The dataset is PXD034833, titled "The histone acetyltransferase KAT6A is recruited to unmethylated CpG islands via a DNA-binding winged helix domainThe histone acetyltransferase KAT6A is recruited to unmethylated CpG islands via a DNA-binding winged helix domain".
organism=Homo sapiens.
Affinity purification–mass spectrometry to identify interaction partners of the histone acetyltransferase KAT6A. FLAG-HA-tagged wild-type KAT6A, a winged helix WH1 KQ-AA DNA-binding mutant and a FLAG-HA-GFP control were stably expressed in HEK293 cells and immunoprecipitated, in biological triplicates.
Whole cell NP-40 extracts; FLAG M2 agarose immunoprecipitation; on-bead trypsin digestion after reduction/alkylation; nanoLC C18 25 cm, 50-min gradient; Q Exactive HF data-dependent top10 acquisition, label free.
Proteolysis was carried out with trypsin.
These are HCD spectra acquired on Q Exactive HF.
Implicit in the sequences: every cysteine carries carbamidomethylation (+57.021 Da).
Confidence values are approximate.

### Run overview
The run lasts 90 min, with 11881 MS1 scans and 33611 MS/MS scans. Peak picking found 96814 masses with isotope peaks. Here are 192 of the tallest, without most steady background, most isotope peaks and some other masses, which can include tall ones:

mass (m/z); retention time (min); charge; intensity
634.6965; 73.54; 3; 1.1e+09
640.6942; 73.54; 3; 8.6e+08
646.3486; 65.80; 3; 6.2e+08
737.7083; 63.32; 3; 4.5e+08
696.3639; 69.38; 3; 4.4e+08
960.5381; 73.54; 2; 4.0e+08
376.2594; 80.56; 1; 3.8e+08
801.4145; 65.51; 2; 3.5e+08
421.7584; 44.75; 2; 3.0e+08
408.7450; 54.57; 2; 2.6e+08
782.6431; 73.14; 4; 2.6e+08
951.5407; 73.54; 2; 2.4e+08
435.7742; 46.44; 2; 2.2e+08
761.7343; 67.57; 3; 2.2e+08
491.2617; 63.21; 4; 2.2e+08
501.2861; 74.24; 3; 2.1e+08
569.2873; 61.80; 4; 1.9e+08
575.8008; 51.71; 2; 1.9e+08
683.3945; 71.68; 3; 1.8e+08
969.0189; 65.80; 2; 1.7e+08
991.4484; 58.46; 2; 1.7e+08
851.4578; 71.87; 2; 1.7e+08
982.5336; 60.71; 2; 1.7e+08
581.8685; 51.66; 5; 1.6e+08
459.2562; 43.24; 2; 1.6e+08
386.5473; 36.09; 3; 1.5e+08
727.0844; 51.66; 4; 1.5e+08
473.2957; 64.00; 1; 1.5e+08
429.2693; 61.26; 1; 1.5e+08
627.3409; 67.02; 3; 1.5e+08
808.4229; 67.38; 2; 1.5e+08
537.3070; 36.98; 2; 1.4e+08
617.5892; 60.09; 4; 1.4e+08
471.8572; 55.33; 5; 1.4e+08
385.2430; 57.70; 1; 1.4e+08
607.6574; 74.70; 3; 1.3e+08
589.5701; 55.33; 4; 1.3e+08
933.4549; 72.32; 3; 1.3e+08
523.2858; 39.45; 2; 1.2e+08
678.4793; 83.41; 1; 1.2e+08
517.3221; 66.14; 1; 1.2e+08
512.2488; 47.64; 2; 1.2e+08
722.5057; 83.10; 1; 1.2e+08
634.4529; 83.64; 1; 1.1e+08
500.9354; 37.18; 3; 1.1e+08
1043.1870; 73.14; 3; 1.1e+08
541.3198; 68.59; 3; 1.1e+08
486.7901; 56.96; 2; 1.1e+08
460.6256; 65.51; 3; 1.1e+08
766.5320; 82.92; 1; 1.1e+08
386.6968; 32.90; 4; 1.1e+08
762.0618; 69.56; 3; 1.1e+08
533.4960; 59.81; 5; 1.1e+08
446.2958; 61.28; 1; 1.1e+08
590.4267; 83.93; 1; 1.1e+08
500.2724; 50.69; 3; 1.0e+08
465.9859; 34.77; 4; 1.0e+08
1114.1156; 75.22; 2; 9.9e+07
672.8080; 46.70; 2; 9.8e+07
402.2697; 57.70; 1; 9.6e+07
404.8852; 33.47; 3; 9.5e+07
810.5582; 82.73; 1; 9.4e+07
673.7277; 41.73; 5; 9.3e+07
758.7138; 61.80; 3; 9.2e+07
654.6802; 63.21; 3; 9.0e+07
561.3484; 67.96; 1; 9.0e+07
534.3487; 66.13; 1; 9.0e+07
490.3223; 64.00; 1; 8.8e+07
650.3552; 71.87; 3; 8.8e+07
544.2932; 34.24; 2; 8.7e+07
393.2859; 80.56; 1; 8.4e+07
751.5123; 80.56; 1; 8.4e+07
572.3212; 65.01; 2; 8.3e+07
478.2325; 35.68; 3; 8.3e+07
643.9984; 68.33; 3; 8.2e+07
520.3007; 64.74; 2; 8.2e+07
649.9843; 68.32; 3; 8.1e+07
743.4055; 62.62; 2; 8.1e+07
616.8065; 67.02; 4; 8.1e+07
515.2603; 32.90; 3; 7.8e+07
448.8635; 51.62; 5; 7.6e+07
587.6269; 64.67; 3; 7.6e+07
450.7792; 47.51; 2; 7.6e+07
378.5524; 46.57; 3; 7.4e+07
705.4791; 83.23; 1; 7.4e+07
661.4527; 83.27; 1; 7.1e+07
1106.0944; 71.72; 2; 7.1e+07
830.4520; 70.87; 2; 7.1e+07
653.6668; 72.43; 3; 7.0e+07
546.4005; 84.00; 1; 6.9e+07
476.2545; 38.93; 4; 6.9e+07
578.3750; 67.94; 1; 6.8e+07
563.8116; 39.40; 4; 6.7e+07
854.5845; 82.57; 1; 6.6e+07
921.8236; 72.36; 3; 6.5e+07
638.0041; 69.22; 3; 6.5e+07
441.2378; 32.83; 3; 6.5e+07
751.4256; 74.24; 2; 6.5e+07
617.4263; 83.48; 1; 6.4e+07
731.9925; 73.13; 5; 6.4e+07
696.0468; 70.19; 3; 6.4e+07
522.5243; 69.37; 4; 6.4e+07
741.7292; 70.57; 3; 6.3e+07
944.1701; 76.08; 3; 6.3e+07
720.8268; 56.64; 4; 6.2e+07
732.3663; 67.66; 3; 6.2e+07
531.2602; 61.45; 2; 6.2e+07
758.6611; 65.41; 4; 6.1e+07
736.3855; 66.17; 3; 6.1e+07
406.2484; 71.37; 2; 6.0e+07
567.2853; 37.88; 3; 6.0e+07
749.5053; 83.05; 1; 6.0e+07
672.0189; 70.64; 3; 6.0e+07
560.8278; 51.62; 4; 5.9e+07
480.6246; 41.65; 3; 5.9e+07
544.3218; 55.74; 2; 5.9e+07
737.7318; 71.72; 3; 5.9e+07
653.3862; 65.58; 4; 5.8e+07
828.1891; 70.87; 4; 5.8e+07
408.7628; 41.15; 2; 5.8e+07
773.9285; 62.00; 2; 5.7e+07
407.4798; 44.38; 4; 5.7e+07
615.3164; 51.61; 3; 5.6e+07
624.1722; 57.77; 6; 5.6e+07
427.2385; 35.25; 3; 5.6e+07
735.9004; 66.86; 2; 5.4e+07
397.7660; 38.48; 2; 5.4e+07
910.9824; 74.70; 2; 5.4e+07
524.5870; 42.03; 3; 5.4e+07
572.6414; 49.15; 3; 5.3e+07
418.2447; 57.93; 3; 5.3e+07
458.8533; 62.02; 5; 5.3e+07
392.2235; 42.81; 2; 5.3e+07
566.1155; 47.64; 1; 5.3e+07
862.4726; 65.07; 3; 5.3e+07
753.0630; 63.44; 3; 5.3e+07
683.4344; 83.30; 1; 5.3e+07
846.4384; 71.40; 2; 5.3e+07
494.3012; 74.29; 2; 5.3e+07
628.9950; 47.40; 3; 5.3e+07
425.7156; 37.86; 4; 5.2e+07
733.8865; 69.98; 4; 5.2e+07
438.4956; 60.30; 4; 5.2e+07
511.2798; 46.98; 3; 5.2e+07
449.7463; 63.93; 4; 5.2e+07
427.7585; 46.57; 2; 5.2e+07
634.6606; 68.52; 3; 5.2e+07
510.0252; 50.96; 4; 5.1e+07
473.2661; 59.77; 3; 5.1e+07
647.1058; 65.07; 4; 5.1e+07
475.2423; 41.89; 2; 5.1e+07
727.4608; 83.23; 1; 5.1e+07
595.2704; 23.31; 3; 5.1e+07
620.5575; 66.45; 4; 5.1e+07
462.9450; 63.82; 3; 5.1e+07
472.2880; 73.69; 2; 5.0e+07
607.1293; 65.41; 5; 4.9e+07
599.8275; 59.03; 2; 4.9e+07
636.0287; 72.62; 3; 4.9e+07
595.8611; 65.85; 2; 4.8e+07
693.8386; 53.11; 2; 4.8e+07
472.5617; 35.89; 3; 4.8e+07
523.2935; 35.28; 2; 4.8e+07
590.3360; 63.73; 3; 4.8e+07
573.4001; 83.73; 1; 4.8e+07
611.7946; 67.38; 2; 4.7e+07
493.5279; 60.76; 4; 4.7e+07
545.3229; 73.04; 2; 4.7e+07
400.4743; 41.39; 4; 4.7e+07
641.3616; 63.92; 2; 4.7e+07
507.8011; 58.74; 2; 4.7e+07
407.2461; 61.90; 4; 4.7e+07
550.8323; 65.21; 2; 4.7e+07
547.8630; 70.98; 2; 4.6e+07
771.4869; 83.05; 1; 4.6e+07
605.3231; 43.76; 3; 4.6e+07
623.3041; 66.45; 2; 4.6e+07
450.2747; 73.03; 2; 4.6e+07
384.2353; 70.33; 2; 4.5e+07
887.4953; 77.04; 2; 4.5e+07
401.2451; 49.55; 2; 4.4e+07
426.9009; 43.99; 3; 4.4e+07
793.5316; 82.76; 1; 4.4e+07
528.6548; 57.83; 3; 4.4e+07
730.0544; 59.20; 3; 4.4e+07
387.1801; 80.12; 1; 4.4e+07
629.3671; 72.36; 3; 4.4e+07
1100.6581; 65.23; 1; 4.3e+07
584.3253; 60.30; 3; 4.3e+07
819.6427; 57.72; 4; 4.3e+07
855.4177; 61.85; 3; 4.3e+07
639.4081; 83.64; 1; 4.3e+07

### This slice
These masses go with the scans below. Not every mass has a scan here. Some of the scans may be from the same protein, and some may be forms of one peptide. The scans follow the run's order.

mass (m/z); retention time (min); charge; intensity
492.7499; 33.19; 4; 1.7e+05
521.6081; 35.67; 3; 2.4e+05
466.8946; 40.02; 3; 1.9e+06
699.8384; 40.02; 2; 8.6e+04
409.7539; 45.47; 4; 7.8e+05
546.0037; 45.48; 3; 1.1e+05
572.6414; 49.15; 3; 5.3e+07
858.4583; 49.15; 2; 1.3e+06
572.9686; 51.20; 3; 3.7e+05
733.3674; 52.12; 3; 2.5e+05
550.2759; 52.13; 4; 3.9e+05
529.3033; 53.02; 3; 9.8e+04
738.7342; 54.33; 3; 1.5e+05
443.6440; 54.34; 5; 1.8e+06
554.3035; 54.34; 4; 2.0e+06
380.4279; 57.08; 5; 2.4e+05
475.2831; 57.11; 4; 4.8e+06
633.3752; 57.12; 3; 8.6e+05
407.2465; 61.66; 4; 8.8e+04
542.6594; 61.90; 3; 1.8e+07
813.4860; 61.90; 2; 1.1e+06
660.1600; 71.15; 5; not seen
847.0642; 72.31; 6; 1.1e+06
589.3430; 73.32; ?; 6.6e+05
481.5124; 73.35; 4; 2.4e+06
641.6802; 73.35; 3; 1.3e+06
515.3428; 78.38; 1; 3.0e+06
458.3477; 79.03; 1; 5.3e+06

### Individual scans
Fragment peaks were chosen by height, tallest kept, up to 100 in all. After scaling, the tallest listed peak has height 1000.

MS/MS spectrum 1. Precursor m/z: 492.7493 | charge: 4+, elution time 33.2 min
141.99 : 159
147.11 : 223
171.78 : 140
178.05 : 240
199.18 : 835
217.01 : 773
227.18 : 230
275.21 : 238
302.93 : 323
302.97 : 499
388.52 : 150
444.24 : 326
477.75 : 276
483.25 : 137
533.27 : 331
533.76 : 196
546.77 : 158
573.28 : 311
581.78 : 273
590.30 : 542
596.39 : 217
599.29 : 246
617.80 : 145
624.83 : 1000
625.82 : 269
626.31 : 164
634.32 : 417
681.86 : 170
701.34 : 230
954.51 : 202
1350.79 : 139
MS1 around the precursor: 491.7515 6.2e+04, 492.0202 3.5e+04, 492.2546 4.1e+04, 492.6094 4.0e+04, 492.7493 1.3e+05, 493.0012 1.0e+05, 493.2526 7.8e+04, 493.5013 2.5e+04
Ion assignments:
* 147.11 = y1
* 275.21 = y2
* 444.24 = b4
* 477.75 = y8++
* 533.27 = y9-NH3++
* 573.28 = b5
* 596.39 = y5
* 634.32 = y11++
* 701.34 = b6
* 954.51 = y8
Call: KSLDEQANQENDALHKK
Probability: 0.90
Competing matches: none close
From: GTP-binding protein 10 (GTPBP10, A4D1E9)

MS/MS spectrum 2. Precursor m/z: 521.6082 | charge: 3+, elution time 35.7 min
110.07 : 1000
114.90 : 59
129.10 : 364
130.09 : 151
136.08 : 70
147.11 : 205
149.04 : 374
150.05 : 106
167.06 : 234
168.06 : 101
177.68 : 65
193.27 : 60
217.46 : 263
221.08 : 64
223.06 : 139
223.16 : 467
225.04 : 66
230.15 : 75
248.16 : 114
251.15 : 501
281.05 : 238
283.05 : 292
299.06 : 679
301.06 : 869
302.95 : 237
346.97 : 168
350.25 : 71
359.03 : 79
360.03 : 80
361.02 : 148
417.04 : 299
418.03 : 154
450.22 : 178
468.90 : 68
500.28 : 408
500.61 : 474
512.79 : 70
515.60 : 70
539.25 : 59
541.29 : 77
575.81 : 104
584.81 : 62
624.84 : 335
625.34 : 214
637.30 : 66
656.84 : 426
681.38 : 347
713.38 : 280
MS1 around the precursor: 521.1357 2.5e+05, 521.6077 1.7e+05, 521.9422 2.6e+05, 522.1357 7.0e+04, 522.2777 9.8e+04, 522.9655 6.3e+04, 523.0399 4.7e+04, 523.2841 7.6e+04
Ion assignments:
* 110.07 = Imm-H
* 129.10 = y1-H2O
* 130.09 = y1-NH3
* 136.08 = Imm-Y
* 147.11 = y1
* 223.16 = a2
* 230.15 = y2-H2O
* 248.16 = y2
* 251.15 = b2
* 500.28 = p-CH4SO+++
* 500.61 = p-CH4SO+++ M+1
* 512.79 = b10++
* 515.60 = p-H2O+++
* 539.25 = y5
* 541.29 = b11++
* 575.81 = b12-H2O++
* 584.81 = b12++
* 624.84 = y13-CH4SO++
* 656.84 = y13++
* 681.38 = y14-CH4SO++
* 713.38 = y14++
Call: HLYLRGGAGVGSM(ox)TK
Probability: 0.99
Competing matches: none close
From: Small ribosomal subunit protein eS19 (RPS19, P39019)

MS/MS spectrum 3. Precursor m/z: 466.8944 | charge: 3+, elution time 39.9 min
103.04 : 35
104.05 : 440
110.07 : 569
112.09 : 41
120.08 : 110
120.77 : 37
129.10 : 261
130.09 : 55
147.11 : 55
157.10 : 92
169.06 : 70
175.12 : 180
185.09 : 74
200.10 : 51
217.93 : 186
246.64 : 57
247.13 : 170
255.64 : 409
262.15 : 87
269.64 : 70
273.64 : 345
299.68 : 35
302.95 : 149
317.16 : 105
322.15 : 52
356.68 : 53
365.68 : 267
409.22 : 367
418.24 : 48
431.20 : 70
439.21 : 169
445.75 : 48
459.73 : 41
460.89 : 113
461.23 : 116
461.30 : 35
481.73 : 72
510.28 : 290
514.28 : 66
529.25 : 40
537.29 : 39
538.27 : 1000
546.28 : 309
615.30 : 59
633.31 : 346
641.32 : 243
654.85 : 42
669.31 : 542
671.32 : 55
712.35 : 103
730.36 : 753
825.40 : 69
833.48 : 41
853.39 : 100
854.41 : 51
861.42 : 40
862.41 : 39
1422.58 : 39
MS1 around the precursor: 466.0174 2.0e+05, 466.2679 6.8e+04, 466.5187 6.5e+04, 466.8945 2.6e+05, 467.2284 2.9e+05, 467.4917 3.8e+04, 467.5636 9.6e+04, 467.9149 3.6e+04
Ion assignments:
* 104.05 = Imm-M
* 110.07 = Imm-H
* 112.09 = Imm-R-NH3
* 120.08 = Imm-F
* 129.10 = internal-GV-CO
* 157.10 = internal-GV
* 175.12 = y1
* 185.09 = internal-PS
* 262.15 = y2
* 269.64 = b5++
* 273.64 = y4++
* 317.16 = y5++
* 322.15 = internal-PSH
* 356.68 = y6-H2O++
* 365.68 = y6++
* 409.22 = y3
* 431.20 = y7++
* 439.21 = b4
* 460.89 = p-H2O+++
* 461.23 = p-H2O+++ M+1
* 510.28 = a5
* 529.25 = y4-NH3
* 538.27 = b5
* 546.28 = y4
* 615.30 = y5-H2O
* 633.31 = y5
* 641.32 = a6
* 669.31 = b6
* 712.35 = y6-H2O
* 730.36 = y6
* 825.40 = a8
* 853.39 = b8
Call: (pyro)-QRNGVMPSHFSR
Probability: 0.99
Competing matches: none close
From: Small ribosomal subunit protein eS19 (RPS19, P39019)

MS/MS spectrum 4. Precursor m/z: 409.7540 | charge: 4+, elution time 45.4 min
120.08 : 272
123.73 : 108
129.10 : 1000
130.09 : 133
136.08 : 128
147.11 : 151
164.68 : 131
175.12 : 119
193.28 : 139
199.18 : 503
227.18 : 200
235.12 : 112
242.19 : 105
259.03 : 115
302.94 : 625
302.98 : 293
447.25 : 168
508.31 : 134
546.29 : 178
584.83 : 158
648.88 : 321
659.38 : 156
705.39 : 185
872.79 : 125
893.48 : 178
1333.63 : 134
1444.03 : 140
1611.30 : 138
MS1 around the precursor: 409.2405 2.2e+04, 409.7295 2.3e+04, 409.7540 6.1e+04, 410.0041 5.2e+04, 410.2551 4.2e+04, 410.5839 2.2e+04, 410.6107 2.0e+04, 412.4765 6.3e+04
Ion assignments:
* 120.08 = Imm-F
* 129.10 = y1-H2O
* 130.09 = y1-NH3
* 147.11 = y1
* 199.18 = a2
* 227.18 = b2
* 235.12 = internal-PH
* 447.25 = y8++
* 508.31 = y13+++
* 546.29 = y5
* 584.83 = y10++
* 648.88 = y11++
* 659.38 = y6
* 893.48 = y8
Call: ILLKKFPHLAEAQK
Probability: 0.99
Competing matches: none close
From: Large ribosomal subunit protein uL29m (MRPL47, Q9HD33)

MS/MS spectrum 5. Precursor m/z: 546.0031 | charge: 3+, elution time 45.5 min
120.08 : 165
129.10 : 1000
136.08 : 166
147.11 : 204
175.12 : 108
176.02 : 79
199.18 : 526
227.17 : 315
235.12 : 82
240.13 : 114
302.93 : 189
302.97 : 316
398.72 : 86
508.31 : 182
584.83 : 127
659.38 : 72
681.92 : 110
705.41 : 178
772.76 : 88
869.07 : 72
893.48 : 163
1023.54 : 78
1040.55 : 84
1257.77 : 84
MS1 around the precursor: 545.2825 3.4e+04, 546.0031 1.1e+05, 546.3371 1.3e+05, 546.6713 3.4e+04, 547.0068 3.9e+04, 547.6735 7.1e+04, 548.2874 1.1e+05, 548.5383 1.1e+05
Same neutral mass as scan 4, in a different charge state and at about the same time. The peaks in common include scan 4's b2, y1, y6, y8, y10++ and y13+++.
Ion assignments:
* 120.08 = Imm-F
* 129.10 = y1-H2O
* 147.11 = y1
* 199.18 = a2
* 227.17 = b2
* 235.12 = internal-PH
* 398.72 = y7++
* 508.31 = y13+++
* 584.83 = y10++
* 659.38 = y6
* 705.41 = y12++
* 893.48 = y8
* 1023.54 = y9-NH3
* 1040.55 = y9
Call: ILLKKFPHLAEAQK
Probability: 0.99
Competing matches: none close
From: Large ribosomal subunit protein uL29m (MRPL47, Q9HD33)

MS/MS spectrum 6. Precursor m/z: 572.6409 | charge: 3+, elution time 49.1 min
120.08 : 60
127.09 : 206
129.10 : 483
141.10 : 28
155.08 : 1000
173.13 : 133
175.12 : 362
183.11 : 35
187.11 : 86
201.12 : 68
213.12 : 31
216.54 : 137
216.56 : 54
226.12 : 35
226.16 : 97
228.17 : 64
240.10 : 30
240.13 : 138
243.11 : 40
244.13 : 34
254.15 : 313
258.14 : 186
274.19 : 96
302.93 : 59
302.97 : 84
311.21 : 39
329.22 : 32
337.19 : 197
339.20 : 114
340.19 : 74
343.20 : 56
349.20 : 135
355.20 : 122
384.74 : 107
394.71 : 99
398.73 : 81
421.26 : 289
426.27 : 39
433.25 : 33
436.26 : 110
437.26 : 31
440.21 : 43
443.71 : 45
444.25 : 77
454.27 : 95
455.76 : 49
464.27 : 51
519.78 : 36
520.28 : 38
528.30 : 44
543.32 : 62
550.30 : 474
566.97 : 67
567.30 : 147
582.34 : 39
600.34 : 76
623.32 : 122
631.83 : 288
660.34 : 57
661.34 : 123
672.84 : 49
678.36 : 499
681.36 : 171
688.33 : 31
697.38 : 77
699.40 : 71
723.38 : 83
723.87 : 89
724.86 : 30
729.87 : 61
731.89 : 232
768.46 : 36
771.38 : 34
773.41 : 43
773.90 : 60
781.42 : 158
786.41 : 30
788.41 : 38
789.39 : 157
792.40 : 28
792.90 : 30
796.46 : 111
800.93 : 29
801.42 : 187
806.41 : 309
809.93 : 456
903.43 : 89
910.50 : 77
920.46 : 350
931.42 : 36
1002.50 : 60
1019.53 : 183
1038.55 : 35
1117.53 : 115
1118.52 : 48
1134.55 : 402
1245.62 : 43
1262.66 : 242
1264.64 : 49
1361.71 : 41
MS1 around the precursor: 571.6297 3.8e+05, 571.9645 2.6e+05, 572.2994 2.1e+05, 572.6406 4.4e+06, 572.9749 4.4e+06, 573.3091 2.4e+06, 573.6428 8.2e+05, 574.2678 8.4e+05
Ion assignments:
* 120.08 = Imm-F
* 127.09 = a2
* 155.08 = b2
* 173.13 = internal-VT-CO
* 175.12 = y1
* 183.11 = internal-VT-H2O
* 201.12 = internal-VT
* 226.16 = a3
* 228.17 = internal-VK
* 240.13 = internal-GVT-H2O
* 243.11 = internal-NQ
* 244.13 = internal-KD
* 254.15 = b3
* 258.14 = internal-GVT
* 274.19 = y2
* 311.21 = internal-TVK-H2O
* 329.22 = internal-TVK
* 337.19 = b4-H2O
* 340.19 = b7-H2O++
* 343.20 = internal-VKD
* 349.20 = b7++
* 355.20 = b4
* 394.71 = y6-H2O++
* 398.73 = b8++
* 421.26 = y3
* 426.27 = a5
* 436.26 = b5-H2O
* 444.25 = internal-TVKD
* 454.27 = b5
* 455.76 = b9++
* 519.78 = b10++
* 520.28 = b10++ M+1
* 550.30 = y4
* 566.97 = p-NH3+++
* 623.32 = y10-NH3++
* 631.83 = y10++
* 660.34 = y5-H2O
* 661.34 = y5-NH3
* 678.36 = y5
* 681.36 = y11++
* 697.38 = b7
* 723.38 = y12-NH3++
* 723.87 = y12-NH3++ M+1
* 731.89 = y12++
* 781.42 = y13++
* 788.41 = y6-H2O
* 789.39 = y6-NH3
* 796.46 = b8
* 800.93 = y14-H2O++
* 801.42 = y14-NH3++
* 806.41 = y6
* 809.93 = y14++
* 903.43 = y7-NH3
* 910.50 = b9
* 920.46 = y7
* 1002.50 = y8-NH3
* 1019.53 = y8
* 1038.55 = b10
* 1117.53 = y9-NH3
* 1134.55 = y9
* 1245.62 = y10-NH3
* 1262.66 = y10
* 1361.71 = y11
Call: PGVTVKDVNQQEFVR
Probability: 0.99
Competing matches: none close
From: Small ribosomal subunit protein eS19 (RPS19, P39019)

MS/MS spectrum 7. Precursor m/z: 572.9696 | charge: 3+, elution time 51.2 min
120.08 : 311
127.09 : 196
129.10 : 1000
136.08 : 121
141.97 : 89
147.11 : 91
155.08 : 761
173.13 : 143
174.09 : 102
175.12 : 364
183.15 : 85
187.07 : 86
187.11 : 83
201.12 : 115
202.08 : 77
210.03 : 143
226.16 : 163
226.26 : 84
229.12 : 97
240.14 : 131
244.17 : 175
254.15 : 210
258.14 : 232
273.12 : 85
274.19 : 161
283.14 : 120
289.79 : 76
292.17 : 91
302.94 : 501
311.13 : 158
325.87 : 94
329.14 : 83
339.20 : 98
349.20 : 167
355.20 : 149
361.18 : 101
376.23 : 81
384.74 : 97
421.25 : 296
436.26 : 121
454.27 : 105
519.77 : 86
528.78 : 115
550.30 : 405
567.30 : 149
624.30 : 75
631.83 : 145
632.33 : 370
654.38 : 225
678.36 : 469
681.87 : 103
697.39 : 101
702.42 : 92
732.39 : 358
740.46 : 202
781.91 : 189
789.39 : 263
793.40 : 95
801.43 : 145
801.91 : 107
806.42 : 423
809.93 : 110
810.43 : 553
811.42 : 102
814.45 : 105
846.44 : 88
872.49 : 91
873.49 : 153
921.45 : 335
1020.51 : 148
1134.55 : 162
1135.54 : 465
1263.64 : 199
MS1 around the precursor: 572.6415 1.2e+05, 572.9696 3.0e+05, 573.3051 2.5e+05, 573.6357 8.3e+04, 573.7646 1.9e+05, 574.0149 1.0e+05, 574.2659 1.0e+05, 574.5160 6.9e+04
Against scan 6, the neutral mass is about 0.99 Da heavier. The peaks in common include scan 6's b7, b7++, y1, y2, y3, y4, y5 and y6. Shifted by that mass, divided by the ion's charge: that scan's y7 to 921.45, y8 to 1020.51, y9 to 1135.54, y10 to 1263.64, y10++ to 632.33.
Ion assignments:
* 120.08 = Imm-F
* 127.09 = a2
* 155.08 = b2
* 173.13 = internal-VT-CO
* 175.12 = y1
* 201.12 = internal-VT
* 226.16 = a3
* 240.14 = internal-GVT-H2O
* 254.15 = b3
* 258.14 = internal-GVT
* 274.19 = y2
* 349.20 = b7++
* 355.20 = b4
* 421.25 = y3
* 436.26 = b5-H2O
* 454.27 = b5
* 550.30 = y4
* 567.30 = p-NH3+++
* 632.33 = y10++
* 678.36 = y5
* 681.87 = y11++
* 697.39 = b7
* 732.39 = y12++
* 781.91 = y13++
* 789.39 = y6-NH3
* 801.43 = y14-H2O++
* 801.91 = y14-NH3++
* 806.42 = y6
* 810.43 = y14++
* 921.45 = y7
* 1020.51 = y8
* 1135.54 = y9
* 1263.64 = y10
Call: PGVTVKDVN(deam)QQEFVR
Probability: 0.99
Competing matches: none close
From: Small ribosomal subunit protein eS19 (RPS19, P39019)

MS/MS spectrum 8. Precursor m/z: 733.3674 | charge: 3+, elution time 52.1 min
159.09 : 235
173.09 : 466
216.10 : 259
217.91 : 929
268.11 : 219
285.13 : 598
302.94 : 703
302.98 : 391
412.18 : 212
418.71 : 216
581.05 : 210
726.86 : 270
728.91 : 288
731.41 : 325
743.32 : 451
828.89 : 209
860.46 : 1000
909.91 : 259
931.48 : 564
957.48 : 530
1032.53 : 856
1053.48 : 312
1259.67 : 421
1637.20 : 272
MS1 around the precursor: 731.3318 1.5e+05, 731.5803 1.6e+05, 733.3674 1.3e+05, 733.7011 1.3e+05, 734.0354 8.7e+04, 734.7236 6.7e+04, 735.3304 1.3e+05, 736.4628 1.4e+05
Ion assignments:
* 173.09 = internal-TA
* 216.10 = internal-QS
* 285.13 = b2
* 412.18 = b7-NH3++
* 731.41 = y6
* 743.32 = b6
* 860.46 = y7
* 931.48 = y8
* 957.48 = y18++
* 1032.53 = y9
* 1053.48 = b10
* 1259.67 = y12
Call: FHQDQSPVGGLTAEDIEKAR
Probability: 0.90
Competing matches: none close
From: Atypical kinase COQ8A, mitochondrial (COQ8A, Q8NI60)

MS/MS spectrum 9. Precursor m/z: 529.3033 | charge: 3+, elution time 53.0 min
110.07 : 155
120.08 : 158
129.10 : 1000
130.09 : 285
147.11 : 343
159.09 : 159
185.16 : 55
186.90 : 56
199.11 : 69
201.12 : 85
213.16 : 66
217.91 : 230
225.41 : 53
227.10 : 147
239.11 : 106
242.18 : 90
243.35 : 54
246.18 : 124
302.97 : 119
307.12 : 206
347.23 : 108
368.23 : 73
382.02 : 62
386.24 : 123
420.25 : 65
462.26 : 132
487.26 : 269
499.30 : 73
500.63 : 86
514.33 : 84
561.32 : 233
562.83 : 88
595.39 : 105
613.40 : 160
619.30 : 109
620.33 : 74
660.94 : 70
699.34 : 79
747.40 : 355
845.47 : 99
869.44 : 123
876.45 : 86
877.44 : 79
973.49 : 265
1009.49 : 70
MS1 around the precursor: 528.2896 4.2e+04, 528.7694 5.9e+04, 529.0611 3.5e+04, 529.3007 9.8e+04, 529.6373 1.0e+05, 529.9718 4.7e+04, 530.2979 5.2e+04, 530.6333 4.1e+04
Ion assignments:
* 129.10 = y1-H2O
* 130.09 = y1-NH3
* 147.11 = y1
* 159.09 = Imm-W
* 199.11 = internal-PE-CO
* 201.12 = internal-TV
* 227.10 = internal-PE
* 242.18 = internal-KL
* 246.18 = y2
* 347.23 = y3
* 368.23 = b4-H2O
* 386.24 = b4
* 420.25 = b8++
* 462.26 = y4
* 487.26 = y8++
* 514.33 = b5
* 561.32 = y5
* 562.83 = b10++
* 595.39 = b6-H2O
* 613.40 = b6
* 747.40 = y6
* 876.45 = y7
* 973.49 = y8
Call: SGKLKVPEWVDTVK
Probability: 0.99
Competing matches: none close
From: Small ribosomal subunit protein eS19 (RPS19, P39019)

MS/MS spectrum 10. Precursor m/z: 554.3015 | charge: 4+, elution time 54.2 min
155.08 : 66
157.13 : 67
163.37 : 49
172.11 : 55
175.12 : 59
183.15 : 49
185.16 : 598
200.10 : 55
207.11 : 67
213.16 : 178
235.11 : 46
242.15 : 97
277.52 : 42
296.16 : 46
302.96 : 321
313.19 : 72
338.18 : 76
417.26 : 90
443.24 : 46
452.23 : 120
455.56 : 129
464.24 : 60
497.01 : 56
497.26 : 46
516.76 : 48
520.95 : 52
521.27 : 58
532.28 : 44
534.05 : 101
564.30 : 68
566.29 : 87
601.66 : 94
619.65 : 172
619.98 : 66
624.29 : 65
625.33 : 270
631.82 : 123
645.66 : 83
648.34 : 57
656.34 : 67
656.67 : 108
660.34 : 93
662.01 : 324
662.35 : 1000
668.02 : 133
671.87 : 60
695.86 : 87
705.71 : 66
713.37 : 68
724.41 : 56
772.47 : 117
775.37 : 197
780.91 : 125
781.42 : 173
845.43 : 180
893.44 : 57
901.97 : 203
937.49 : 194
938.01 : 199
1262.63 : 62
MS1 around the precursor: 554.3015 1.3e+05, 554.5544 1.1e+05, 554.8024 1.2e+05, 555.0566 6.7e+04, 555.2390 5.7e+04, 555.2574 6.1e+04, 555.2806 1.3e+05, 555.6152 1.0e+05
Ion assignments:
* 172.11 = y3-NH3++
* 185.16 = a2
* 200.10 = internal-QA
* 213.16 = b2
* 242.15 = internal-LQ
* 313.19 = internal-LQA
* 417.26 = y4
* 443.24 = y8-H2O++
* 452.23 = y8++
* 464.24 = y12+++
* 516.76 = y9++
* 520.95 = y14+++
* 532.28 = y5
* 566.29 = y10++
* 601.66 = y16+++
* 625.33 = y17+++
* 631.82 = y11++
* 660.34 = y6
* 668.02 = y18+++
* 695.86 = y12++
* 705.71 = y19+++
* 775.37 = y7
* 780.91 = y14++
* 781.42 = y14++ M+1
* 845.43 = y15++
* 901.97 = y16++
* 937.49 = y17++
* 1262.63 = y11
Call: VLQALEGLKMVEKDQDGGRK
Probability: 0.99
Competing matches: none close
From: Small ribosomal subunit protein eS19 (RPS19, P39019)

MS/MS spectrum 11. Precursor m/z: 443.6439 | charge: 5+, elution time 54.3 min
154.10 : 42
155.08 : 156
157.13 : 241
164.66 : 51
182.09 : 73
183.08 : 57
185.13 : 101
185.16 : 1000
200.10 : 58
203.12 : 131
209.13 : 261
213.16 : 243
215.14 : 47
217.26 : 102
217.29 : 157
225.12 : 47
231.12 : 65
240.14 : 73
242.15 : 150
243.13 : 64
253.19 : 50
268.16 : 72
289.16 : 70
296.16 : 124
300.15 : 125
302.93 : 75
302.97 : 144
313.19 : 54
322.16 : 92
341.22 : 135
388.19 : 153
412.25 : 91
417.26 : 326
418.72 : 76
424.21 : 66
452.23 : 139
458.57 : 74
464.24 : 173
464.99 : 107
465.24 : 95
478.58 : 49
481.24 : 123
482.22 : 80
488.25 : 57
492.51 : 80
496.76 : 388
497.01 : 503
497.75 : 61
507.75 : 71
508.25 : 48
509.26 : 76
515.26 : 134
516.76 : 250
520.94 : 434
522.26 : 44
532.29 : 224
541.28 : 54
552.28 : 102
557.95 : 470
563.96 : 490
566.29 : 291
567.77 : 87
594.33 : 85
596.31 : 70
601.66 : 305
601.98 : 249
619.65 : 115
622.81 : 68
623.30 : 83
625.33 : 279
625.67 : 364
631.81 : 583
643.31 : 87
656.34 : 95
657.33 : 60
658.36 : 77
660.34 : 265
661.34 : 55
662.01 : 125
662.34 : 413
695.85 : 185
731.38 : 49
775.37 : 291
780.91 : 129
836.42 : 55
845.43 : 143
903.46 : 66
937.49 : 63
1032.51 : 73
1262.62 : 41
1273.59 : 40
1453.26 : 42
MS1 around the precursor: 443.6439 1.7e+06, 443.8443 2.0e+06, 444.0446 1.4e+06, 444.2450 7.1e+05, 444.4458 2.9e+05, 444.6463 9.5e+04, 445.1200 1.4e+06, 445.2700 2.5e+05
Same neutral mass as scan 10, in a different charge state and at about the same time. Recurring here: scan 10's y12++, y12+++, y14++, y14+++, y15++, y16+++, y17++ and y17+++.
Ion assignments:
* 157.13 = internal-AL-CO
* 185.13 = internal-AL
* 185.16 = a2
* 200.10 = internal-QA
* 203.12 = internal-MV-CO
* 209.13 = y4++
* 213.16 = b2
* 215.14 = internal-LE-CO
* 225.12 = internal-LE-H2O
* 231.12 = internal-MV
* 242.15 = internal-LQ
* 243.13 = internal-LE
* 300.15 = internal-LEG
* 313.19 = internal-LQA
* 322.16 = y6-NH3++
* 341.22 = b3
* 388.19 = y7++
* 412.25 = b4
* 417.26 = y4
* 452.23 = y8++
* 464.24 = y12+++
* 488.25 = internal-KMVE
* 507.75 = y9-H2O++
* 508.25 = y9-NH3++
* 515.26 = y5-NH3
* 516.76 = y9++
* 520.94 = y14+++
* 532.29 = y5
* 563.96 = y15+++
* 566.29 = y10++
* 601.66 = y16+++
* 622.81 = y11-H2O++
* 623.30 = y11-NH3++
* 625.33 = y17+++
* 625.67 = y17+++ M+1
* 631.81 = y11++
* 643.31 = y6-NH3
* 660.34 = y6
* 695.85 = y12++
* 775.37 = y7
* 780.91 = y14++
* 836.42 = y15-H2O++
* 845.43 = y15++
* 903.46 = y8
* 937.49 = y17++
* 1032.51 = y9
* 1262.62 = y11
Call: VLQALEGLKMVEKDQDGGRK
Probability: 0.99
Competing matches: none close
From: Small ribosomal subunit protein eS19 (RPS19, P39019)

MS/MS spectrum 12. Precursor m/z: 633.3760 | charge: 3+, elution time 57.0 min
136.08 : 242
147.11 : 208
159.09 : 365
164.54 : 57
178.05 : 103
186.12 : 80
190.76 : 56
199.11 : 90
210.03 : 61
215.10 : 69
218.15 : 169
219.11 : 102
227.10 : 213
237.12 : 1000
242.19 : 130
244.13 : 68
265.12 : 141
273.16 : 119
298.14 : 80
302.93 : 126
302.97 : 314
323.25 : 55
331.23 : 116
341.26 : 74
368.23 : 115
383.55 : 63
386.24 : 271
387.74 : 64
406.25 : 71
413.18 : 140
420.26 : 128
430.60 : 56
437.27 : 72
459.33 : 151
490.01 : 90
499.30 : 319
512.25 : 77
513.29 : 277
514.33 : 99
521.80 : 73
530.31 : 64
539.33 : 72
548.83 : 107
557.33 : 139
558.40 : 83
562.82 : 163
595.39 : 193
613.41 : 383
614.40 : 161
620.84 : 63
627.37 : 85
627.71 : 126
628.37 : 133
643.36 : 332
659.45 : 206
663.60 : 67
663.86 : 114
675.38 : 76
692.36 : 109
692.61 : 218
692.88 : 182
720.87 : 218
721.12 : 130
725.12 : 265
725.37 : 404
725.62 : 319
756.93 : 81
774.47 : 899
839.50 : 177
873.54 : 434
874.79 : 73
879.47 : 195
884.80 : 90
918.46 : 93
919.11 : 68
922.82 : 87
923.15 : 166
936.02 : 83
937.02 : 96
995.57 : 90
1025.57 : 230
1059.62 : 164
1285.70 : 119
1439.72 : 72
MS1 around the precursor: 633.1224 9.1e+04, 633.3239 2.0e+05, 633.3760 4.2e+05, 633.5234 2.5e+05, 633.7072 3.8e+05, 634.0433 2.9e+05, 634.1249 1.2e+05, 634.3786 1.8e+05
Compared with scan 9, this peptide measures about 312.22 Da heavier. The peaks in common include scan 9's b4, b5, b6, b8++, b10++ and y1. Moved by the same mass: scan 9's y2 to 558.40 (y5 here), y3 to 659.45 (y6 here), y4 to 774.47 (y7 here), y5 to 873.54 (y8 here), y6 to 1059.62 (y9 here).
Ion assignments:
* 147.11 = y1
* 159.09 = Imm-W
* 186.12 = internal-GK
* 199.11 = internal-PE-CO
* 215.10 = internal-VD
* 218.15 = y2
* 227.10 = internal-PE
* 242.19 = internal-KL
* 273.16 = b3
* 331.23 = y3
* 341.26 = internal-LKV
* 368.23 = b4-H2O
* 386.24 = b4
* 387.74 = y7++
* 413.18 = internal-PEW
* 420.26 = b8++
* 437.27 = y8++
* 459.33 = y4
* 512.25 = internal-VPEW
* 513.29 = b9++
* 514.33 = b5
* 521.80 = y9-NH3++
* 530.31 = y9++
* 558.40 = y5
* 562.82 = b10++
* 595.39 = b6-H2O
* 613.41 = b6
* 627.37 = p-H2O+++
* 627.71 = p-NH3+++
* 643.36 = y11++
* 659.45 = y6
* 756.93 = y13++
* 774.47 = y7
* 839.50 = b8
* 873.54 = y8
* 1025.57 = b9
* 1059.62 = y9
* 1285.70 = y11
Call: SGKLKVPEWVDTVKLAK
Probability: 0.99
Competing matches: none close
From: Small ribosomal subunit protein eS19 (RPS19, P39019)

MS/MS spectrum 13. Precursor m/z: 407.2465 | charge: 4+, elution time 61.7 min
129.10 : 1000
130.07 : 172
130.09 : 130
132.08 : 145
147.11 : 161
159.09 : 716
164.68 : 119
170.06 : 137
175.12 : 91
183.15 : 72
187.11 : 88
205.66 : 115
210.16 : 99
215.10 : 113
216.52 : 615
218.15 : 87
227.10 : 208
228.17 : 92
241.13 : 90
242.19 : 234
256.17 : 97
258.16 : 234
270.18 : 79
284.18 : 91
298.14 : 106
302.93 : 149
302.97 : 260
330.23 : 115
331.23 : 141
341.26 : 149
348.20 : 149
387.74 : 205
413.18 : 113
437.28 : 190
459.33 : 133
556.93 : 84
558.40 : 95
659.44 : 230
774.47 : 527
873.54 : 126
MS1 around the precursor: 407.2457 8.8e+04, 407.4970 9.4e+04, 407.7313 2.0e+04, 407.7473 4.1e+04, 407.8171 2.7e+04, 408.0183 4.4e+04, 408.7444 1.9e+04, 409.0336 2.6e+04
Against scan 12, the neutral mass is about 272.15 Da lighter. The peaks in common include scan 12's y3, y4, y5, y6, y7, y7++, y8 and y8++. Shifted by that mass, divided by the ion's charge: scan 12's b5 to 242.19 (b2 here), b6 to 341.26 (b3 here), b8++ to 284.18 (b5++ here).
Ion assignments:
* 129.10 = y1-H2O
* 130.09 = y1-NH3
* 147.11 = y1
* 159.09 = Imm-W
* 187.11 = internal-VD-CO
* 215.10 = internal-VD
* 218.15 = y2
* 227.10 = internal-PE
* 228.17 = internal-KV
* 242.19 = b2
* 284.18 = b5++
* 330.23 = y6++
* 331.23 = y3
* 341.26 = b3
* 387.74 = y7++
* 413.18 = internal-PEW
* 437.28 = y8++
* 459.33 = y4
* 558.40 = y5
* 659.44 = y6
* 774.47 = y7
* 873.54 = y8
Call: LKVPEWVDTVKLAK
Probability: 0.99
Competing matches: none close
From: Small ribosomal subunit protein eS19 (RPS19, P39019)

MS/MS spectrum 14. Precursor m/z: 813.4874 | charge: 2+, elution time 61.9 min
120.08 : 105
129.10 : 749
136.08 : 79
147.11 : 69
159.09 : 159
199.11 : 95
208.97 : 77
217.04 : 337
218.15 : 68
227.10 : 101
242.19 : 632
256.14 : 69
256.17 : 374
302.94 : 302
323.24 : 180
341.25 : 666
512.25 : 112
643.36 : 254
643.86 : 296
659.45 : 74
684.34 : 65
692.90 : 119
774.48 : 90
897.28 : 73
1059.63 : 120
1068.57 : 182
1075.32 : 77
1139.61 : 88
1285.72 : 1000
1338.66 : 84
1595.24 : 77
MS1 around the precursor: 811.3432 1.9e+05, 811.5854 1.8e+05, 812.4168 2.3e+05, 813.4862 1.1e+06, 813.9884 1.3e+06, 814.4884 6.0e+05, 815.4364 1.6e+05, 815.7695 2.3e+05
Same neutral mass as scan 13, at another charge and at about the same time. The peaks in common include scan 13's b2, b3, y1, y2, y6 and y7.
Ion assignments:
* 129.10 = y1-H2O
* 147.11 = y1
* 159.09 = Imm-W
* 199.11 = internal-PE-CO
* 218.15 = y2
* 227.10 = internal-PE
* 242.19 = b2
* 323.24 = b3-H2O
* 341.25 = b3
* 512.25 = internal-VPEW
* 643.36 = y11++
* 643.86 = y11++ M+1
* 659.45 = y6
* 692.90 = y12++
* 774.48 = y7
* 1059.63 = y9
* 1068.57 = b9
* 1285.72 = y11
Call: LKVPEWVDTVKLAK
Probability: 0.99
Competing matches: none close
From: Small ribosomal subunit protein eS19 (RPS19, P39019)

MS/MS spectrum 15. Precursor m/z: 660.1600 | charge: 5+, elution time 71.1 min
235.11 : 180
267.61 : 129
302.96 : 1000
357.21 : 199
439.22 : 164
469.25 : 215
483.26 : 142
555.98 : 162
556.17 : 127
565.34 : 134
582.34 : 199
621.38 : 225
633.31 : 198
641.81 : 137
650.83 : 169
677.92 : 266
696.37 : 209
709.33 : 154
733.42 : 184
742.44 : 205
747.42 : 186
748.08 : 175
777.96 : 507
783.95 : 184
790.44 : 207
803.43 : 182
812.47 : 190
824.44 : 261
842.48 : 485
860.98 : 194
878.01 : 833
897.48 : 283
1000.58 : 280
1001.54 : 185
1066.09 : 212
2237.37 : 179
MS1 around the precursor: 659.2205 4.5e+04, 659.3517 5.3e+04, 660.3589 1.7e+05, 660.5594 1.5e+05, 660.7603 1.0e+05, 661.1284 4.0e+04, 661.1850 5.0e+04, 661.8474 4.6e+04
Ion assignments:
* 469.25 = b4
* 582.34 = b5
* 621.38 = y10++
* 633.31 = b11-NH3++
* 641.81 = b11++
* 677.92 = y11++
* 696.37 = b6
* 742.44 = y12++
* 777.96 = y13++
* 824.44 = b7
* 842.48 = y14++
* 878.01 = y15++
* 1000.58 = y8
Call: FAHLLNQSQQDFLAEAELLKLQEEVVRK
Probability: 0.90
Competing matches: none close
From: Ras GTPase-activating-like protein IQGAP3 (IQGAP3, Q86VI3)

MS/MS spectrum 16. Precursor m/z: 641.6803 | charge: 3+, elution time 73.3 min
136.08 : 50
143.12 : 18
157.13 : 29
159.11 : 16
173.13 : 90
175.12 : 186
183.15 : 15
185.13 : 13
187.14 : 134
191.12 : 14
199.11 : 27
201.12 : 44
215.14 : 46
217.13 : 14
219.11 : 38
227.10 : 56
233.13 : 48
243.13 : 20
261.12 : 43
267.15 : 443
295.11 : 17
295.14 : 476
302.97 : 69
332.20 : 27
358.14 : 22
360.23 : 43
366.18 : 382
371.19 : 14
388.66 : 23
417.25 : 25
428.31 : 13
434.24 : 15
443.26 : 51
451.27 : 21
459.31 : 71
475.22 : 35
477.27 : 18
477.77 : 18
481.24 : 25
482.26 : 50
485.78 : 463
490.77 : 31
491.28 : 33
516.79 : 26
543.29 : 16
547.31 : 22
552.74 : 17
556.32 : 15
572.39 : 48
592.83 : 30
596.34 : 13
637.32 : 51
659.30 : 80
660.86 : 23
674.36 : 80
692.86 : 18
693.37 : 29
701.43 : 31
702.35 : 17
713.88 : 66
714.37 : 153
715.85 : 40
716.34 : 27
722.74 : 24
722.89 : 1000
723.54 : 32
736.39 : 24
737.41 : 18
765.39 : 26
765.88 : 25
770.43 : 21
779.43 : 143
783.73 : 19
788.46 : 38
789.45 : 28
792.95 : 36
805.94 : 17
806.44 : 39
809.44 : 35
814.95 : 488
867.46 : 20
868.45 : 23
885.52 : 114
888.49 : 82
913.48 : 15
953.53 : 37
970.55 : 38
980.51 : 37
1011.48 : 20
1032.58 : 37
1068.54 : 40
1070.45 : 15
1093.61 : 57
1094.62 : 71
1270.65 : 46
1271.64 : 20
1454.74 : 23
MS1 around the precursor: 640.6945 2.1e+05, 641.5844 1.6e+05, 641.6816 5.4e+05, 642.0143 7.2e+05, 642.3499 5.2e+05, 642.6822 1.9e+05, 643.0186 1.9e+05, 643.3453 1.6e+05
Ion assignments:
* 136.08 = Imm-Y
* 157.13 = internal-AL-CO
* 175.12 = y1
* 185.13 = internal-AL
* 191.12 = internal-FA-CO
* 215.14 = internal-LE-CO
* 219.11 = internal-FA
* 233.13 = internal-PY-CO
* 243.13 = internal-LE
* 261.12 = internal-PY
* 267.15 = a2
* 295.14 = b2
* 332.20 = internal-FAL
* 366.18 = b3
* 417.25 = y3
* 475.22 = internal-PYVD
* 477.27 = y7-NH3++
* 477.77 = y7-NH3++ M+1
* 485.78 = y7++
* 543.29 = y8++
* 556.32 = y4-NH3
* 592.83 = y9++
* 674.36 = y10++
* 713.88 = y11-H2O++
* 714.37 = y11-NH3++
* 722.89 = y11++
* 770.43 = y12-H2O++
* 779.43 = y12++
* 805.94 = y13-H2O++
* 806.44 = y13-NH3++
* 814.95 = y13++
* 888.49 = y14++
* 953.53 = y7-NH3
Call: FFALPYVDHFLRLER
Probability: 0.99
Competing matches: none close
From: Large ribosomal subunit protein uL29m (MRPL47, Q9HD33)

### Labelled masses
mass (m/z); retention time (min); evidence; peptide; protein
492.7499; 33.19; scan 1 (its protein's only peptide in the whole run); KSLDEQANQENDALHKK; GTPBP10 (rests on one peptide)
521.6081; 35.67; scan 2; HLYLRGGAGVGSM(ox)TK; RPS19
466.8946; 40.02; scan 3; (pyro)-QRNGVMPSHFSR; RPS19
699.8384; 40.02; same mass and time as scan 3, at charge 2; (pyro)-QRNGVMPSHFSR; RPS19
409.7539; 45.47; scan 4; ILLKKFPHLAEAQK; MRPL47
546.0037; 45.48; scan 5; ILLKKFPHLAEAQK; MRPL47
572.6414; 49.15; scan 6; PGVTVKDVNQQEFVR; RPS19
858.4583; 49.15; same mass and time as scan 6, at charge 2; PGVTVKDVNQQEFVR; RPS19
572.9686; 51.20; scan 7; PGVTVKDVN(deam)QQEFVR; RPS19
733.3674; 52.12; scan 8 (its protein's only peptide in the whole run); FHQDQSPVGGLTAEDIEKAR; COQ8A (rests on one peptide)
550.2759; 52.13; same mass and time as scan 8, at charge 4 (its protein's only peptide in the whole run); FHQDQSPVGGLTAEDIEKAR; COQ8A (rests on one peptide)
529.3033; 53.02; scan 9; SGKLKVPEWVDTVK; RPS19
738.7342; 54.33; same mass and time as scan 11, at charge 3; VLQALEGLKMVEKDQDGGRK; RPS19
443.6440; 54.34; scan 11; VLQALEGLKMVEKDQDGGRK; RPS19
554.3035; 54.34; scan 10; VLQALEGLKMVEKDQDGGRK; RPS19
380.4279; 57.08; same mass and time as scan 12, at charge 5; SGKLKVPEWVDTVKLAK; RPS19
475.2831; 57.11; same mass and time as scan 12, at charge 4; SGKLKVPEWVDTVKLAK; RPS19
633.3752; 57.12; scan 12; SGKLKVPEWVDTVKLAK; RPS19
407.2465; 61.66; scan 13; LKVPEWVDTVKLAK; RPS19
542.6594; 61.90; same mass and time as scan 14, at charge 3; LKVPEWVDTVKLAK; RPS19
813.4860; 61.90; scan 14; LKVPEWVDTVKLAK; RPS19
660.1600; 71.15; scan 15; FAHLLNQSQQDFLAEAELLKLQEEVVRK; IQGAP3
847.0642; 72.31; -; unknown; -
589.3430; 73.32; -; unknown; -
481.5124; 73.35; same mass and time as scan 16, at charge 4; FFALPYVDHFLRLER; MRPL47
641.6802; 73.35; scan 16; FFALPYVDHFLRLER; MRPL47
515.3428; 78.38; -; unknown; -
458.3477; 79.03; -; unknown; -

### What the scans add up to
- Scans 2, 3, 6, 7, 9, 10, 11, 12, 13 and 14: 7 peptides of Small ribosomal subunit protein eS19 (RPS19, P39019). These scans cover residues 2-16, 25-41, 63-77, 83-94 and 103-122 of its 145 residues.
- Scans 4, 5 and 16: 2 peptides of Large ribosomal subunit protein uL29m (MRPL47, Q9HD33). These scans cover residues 199-213 and 233-246 of its 250 residues.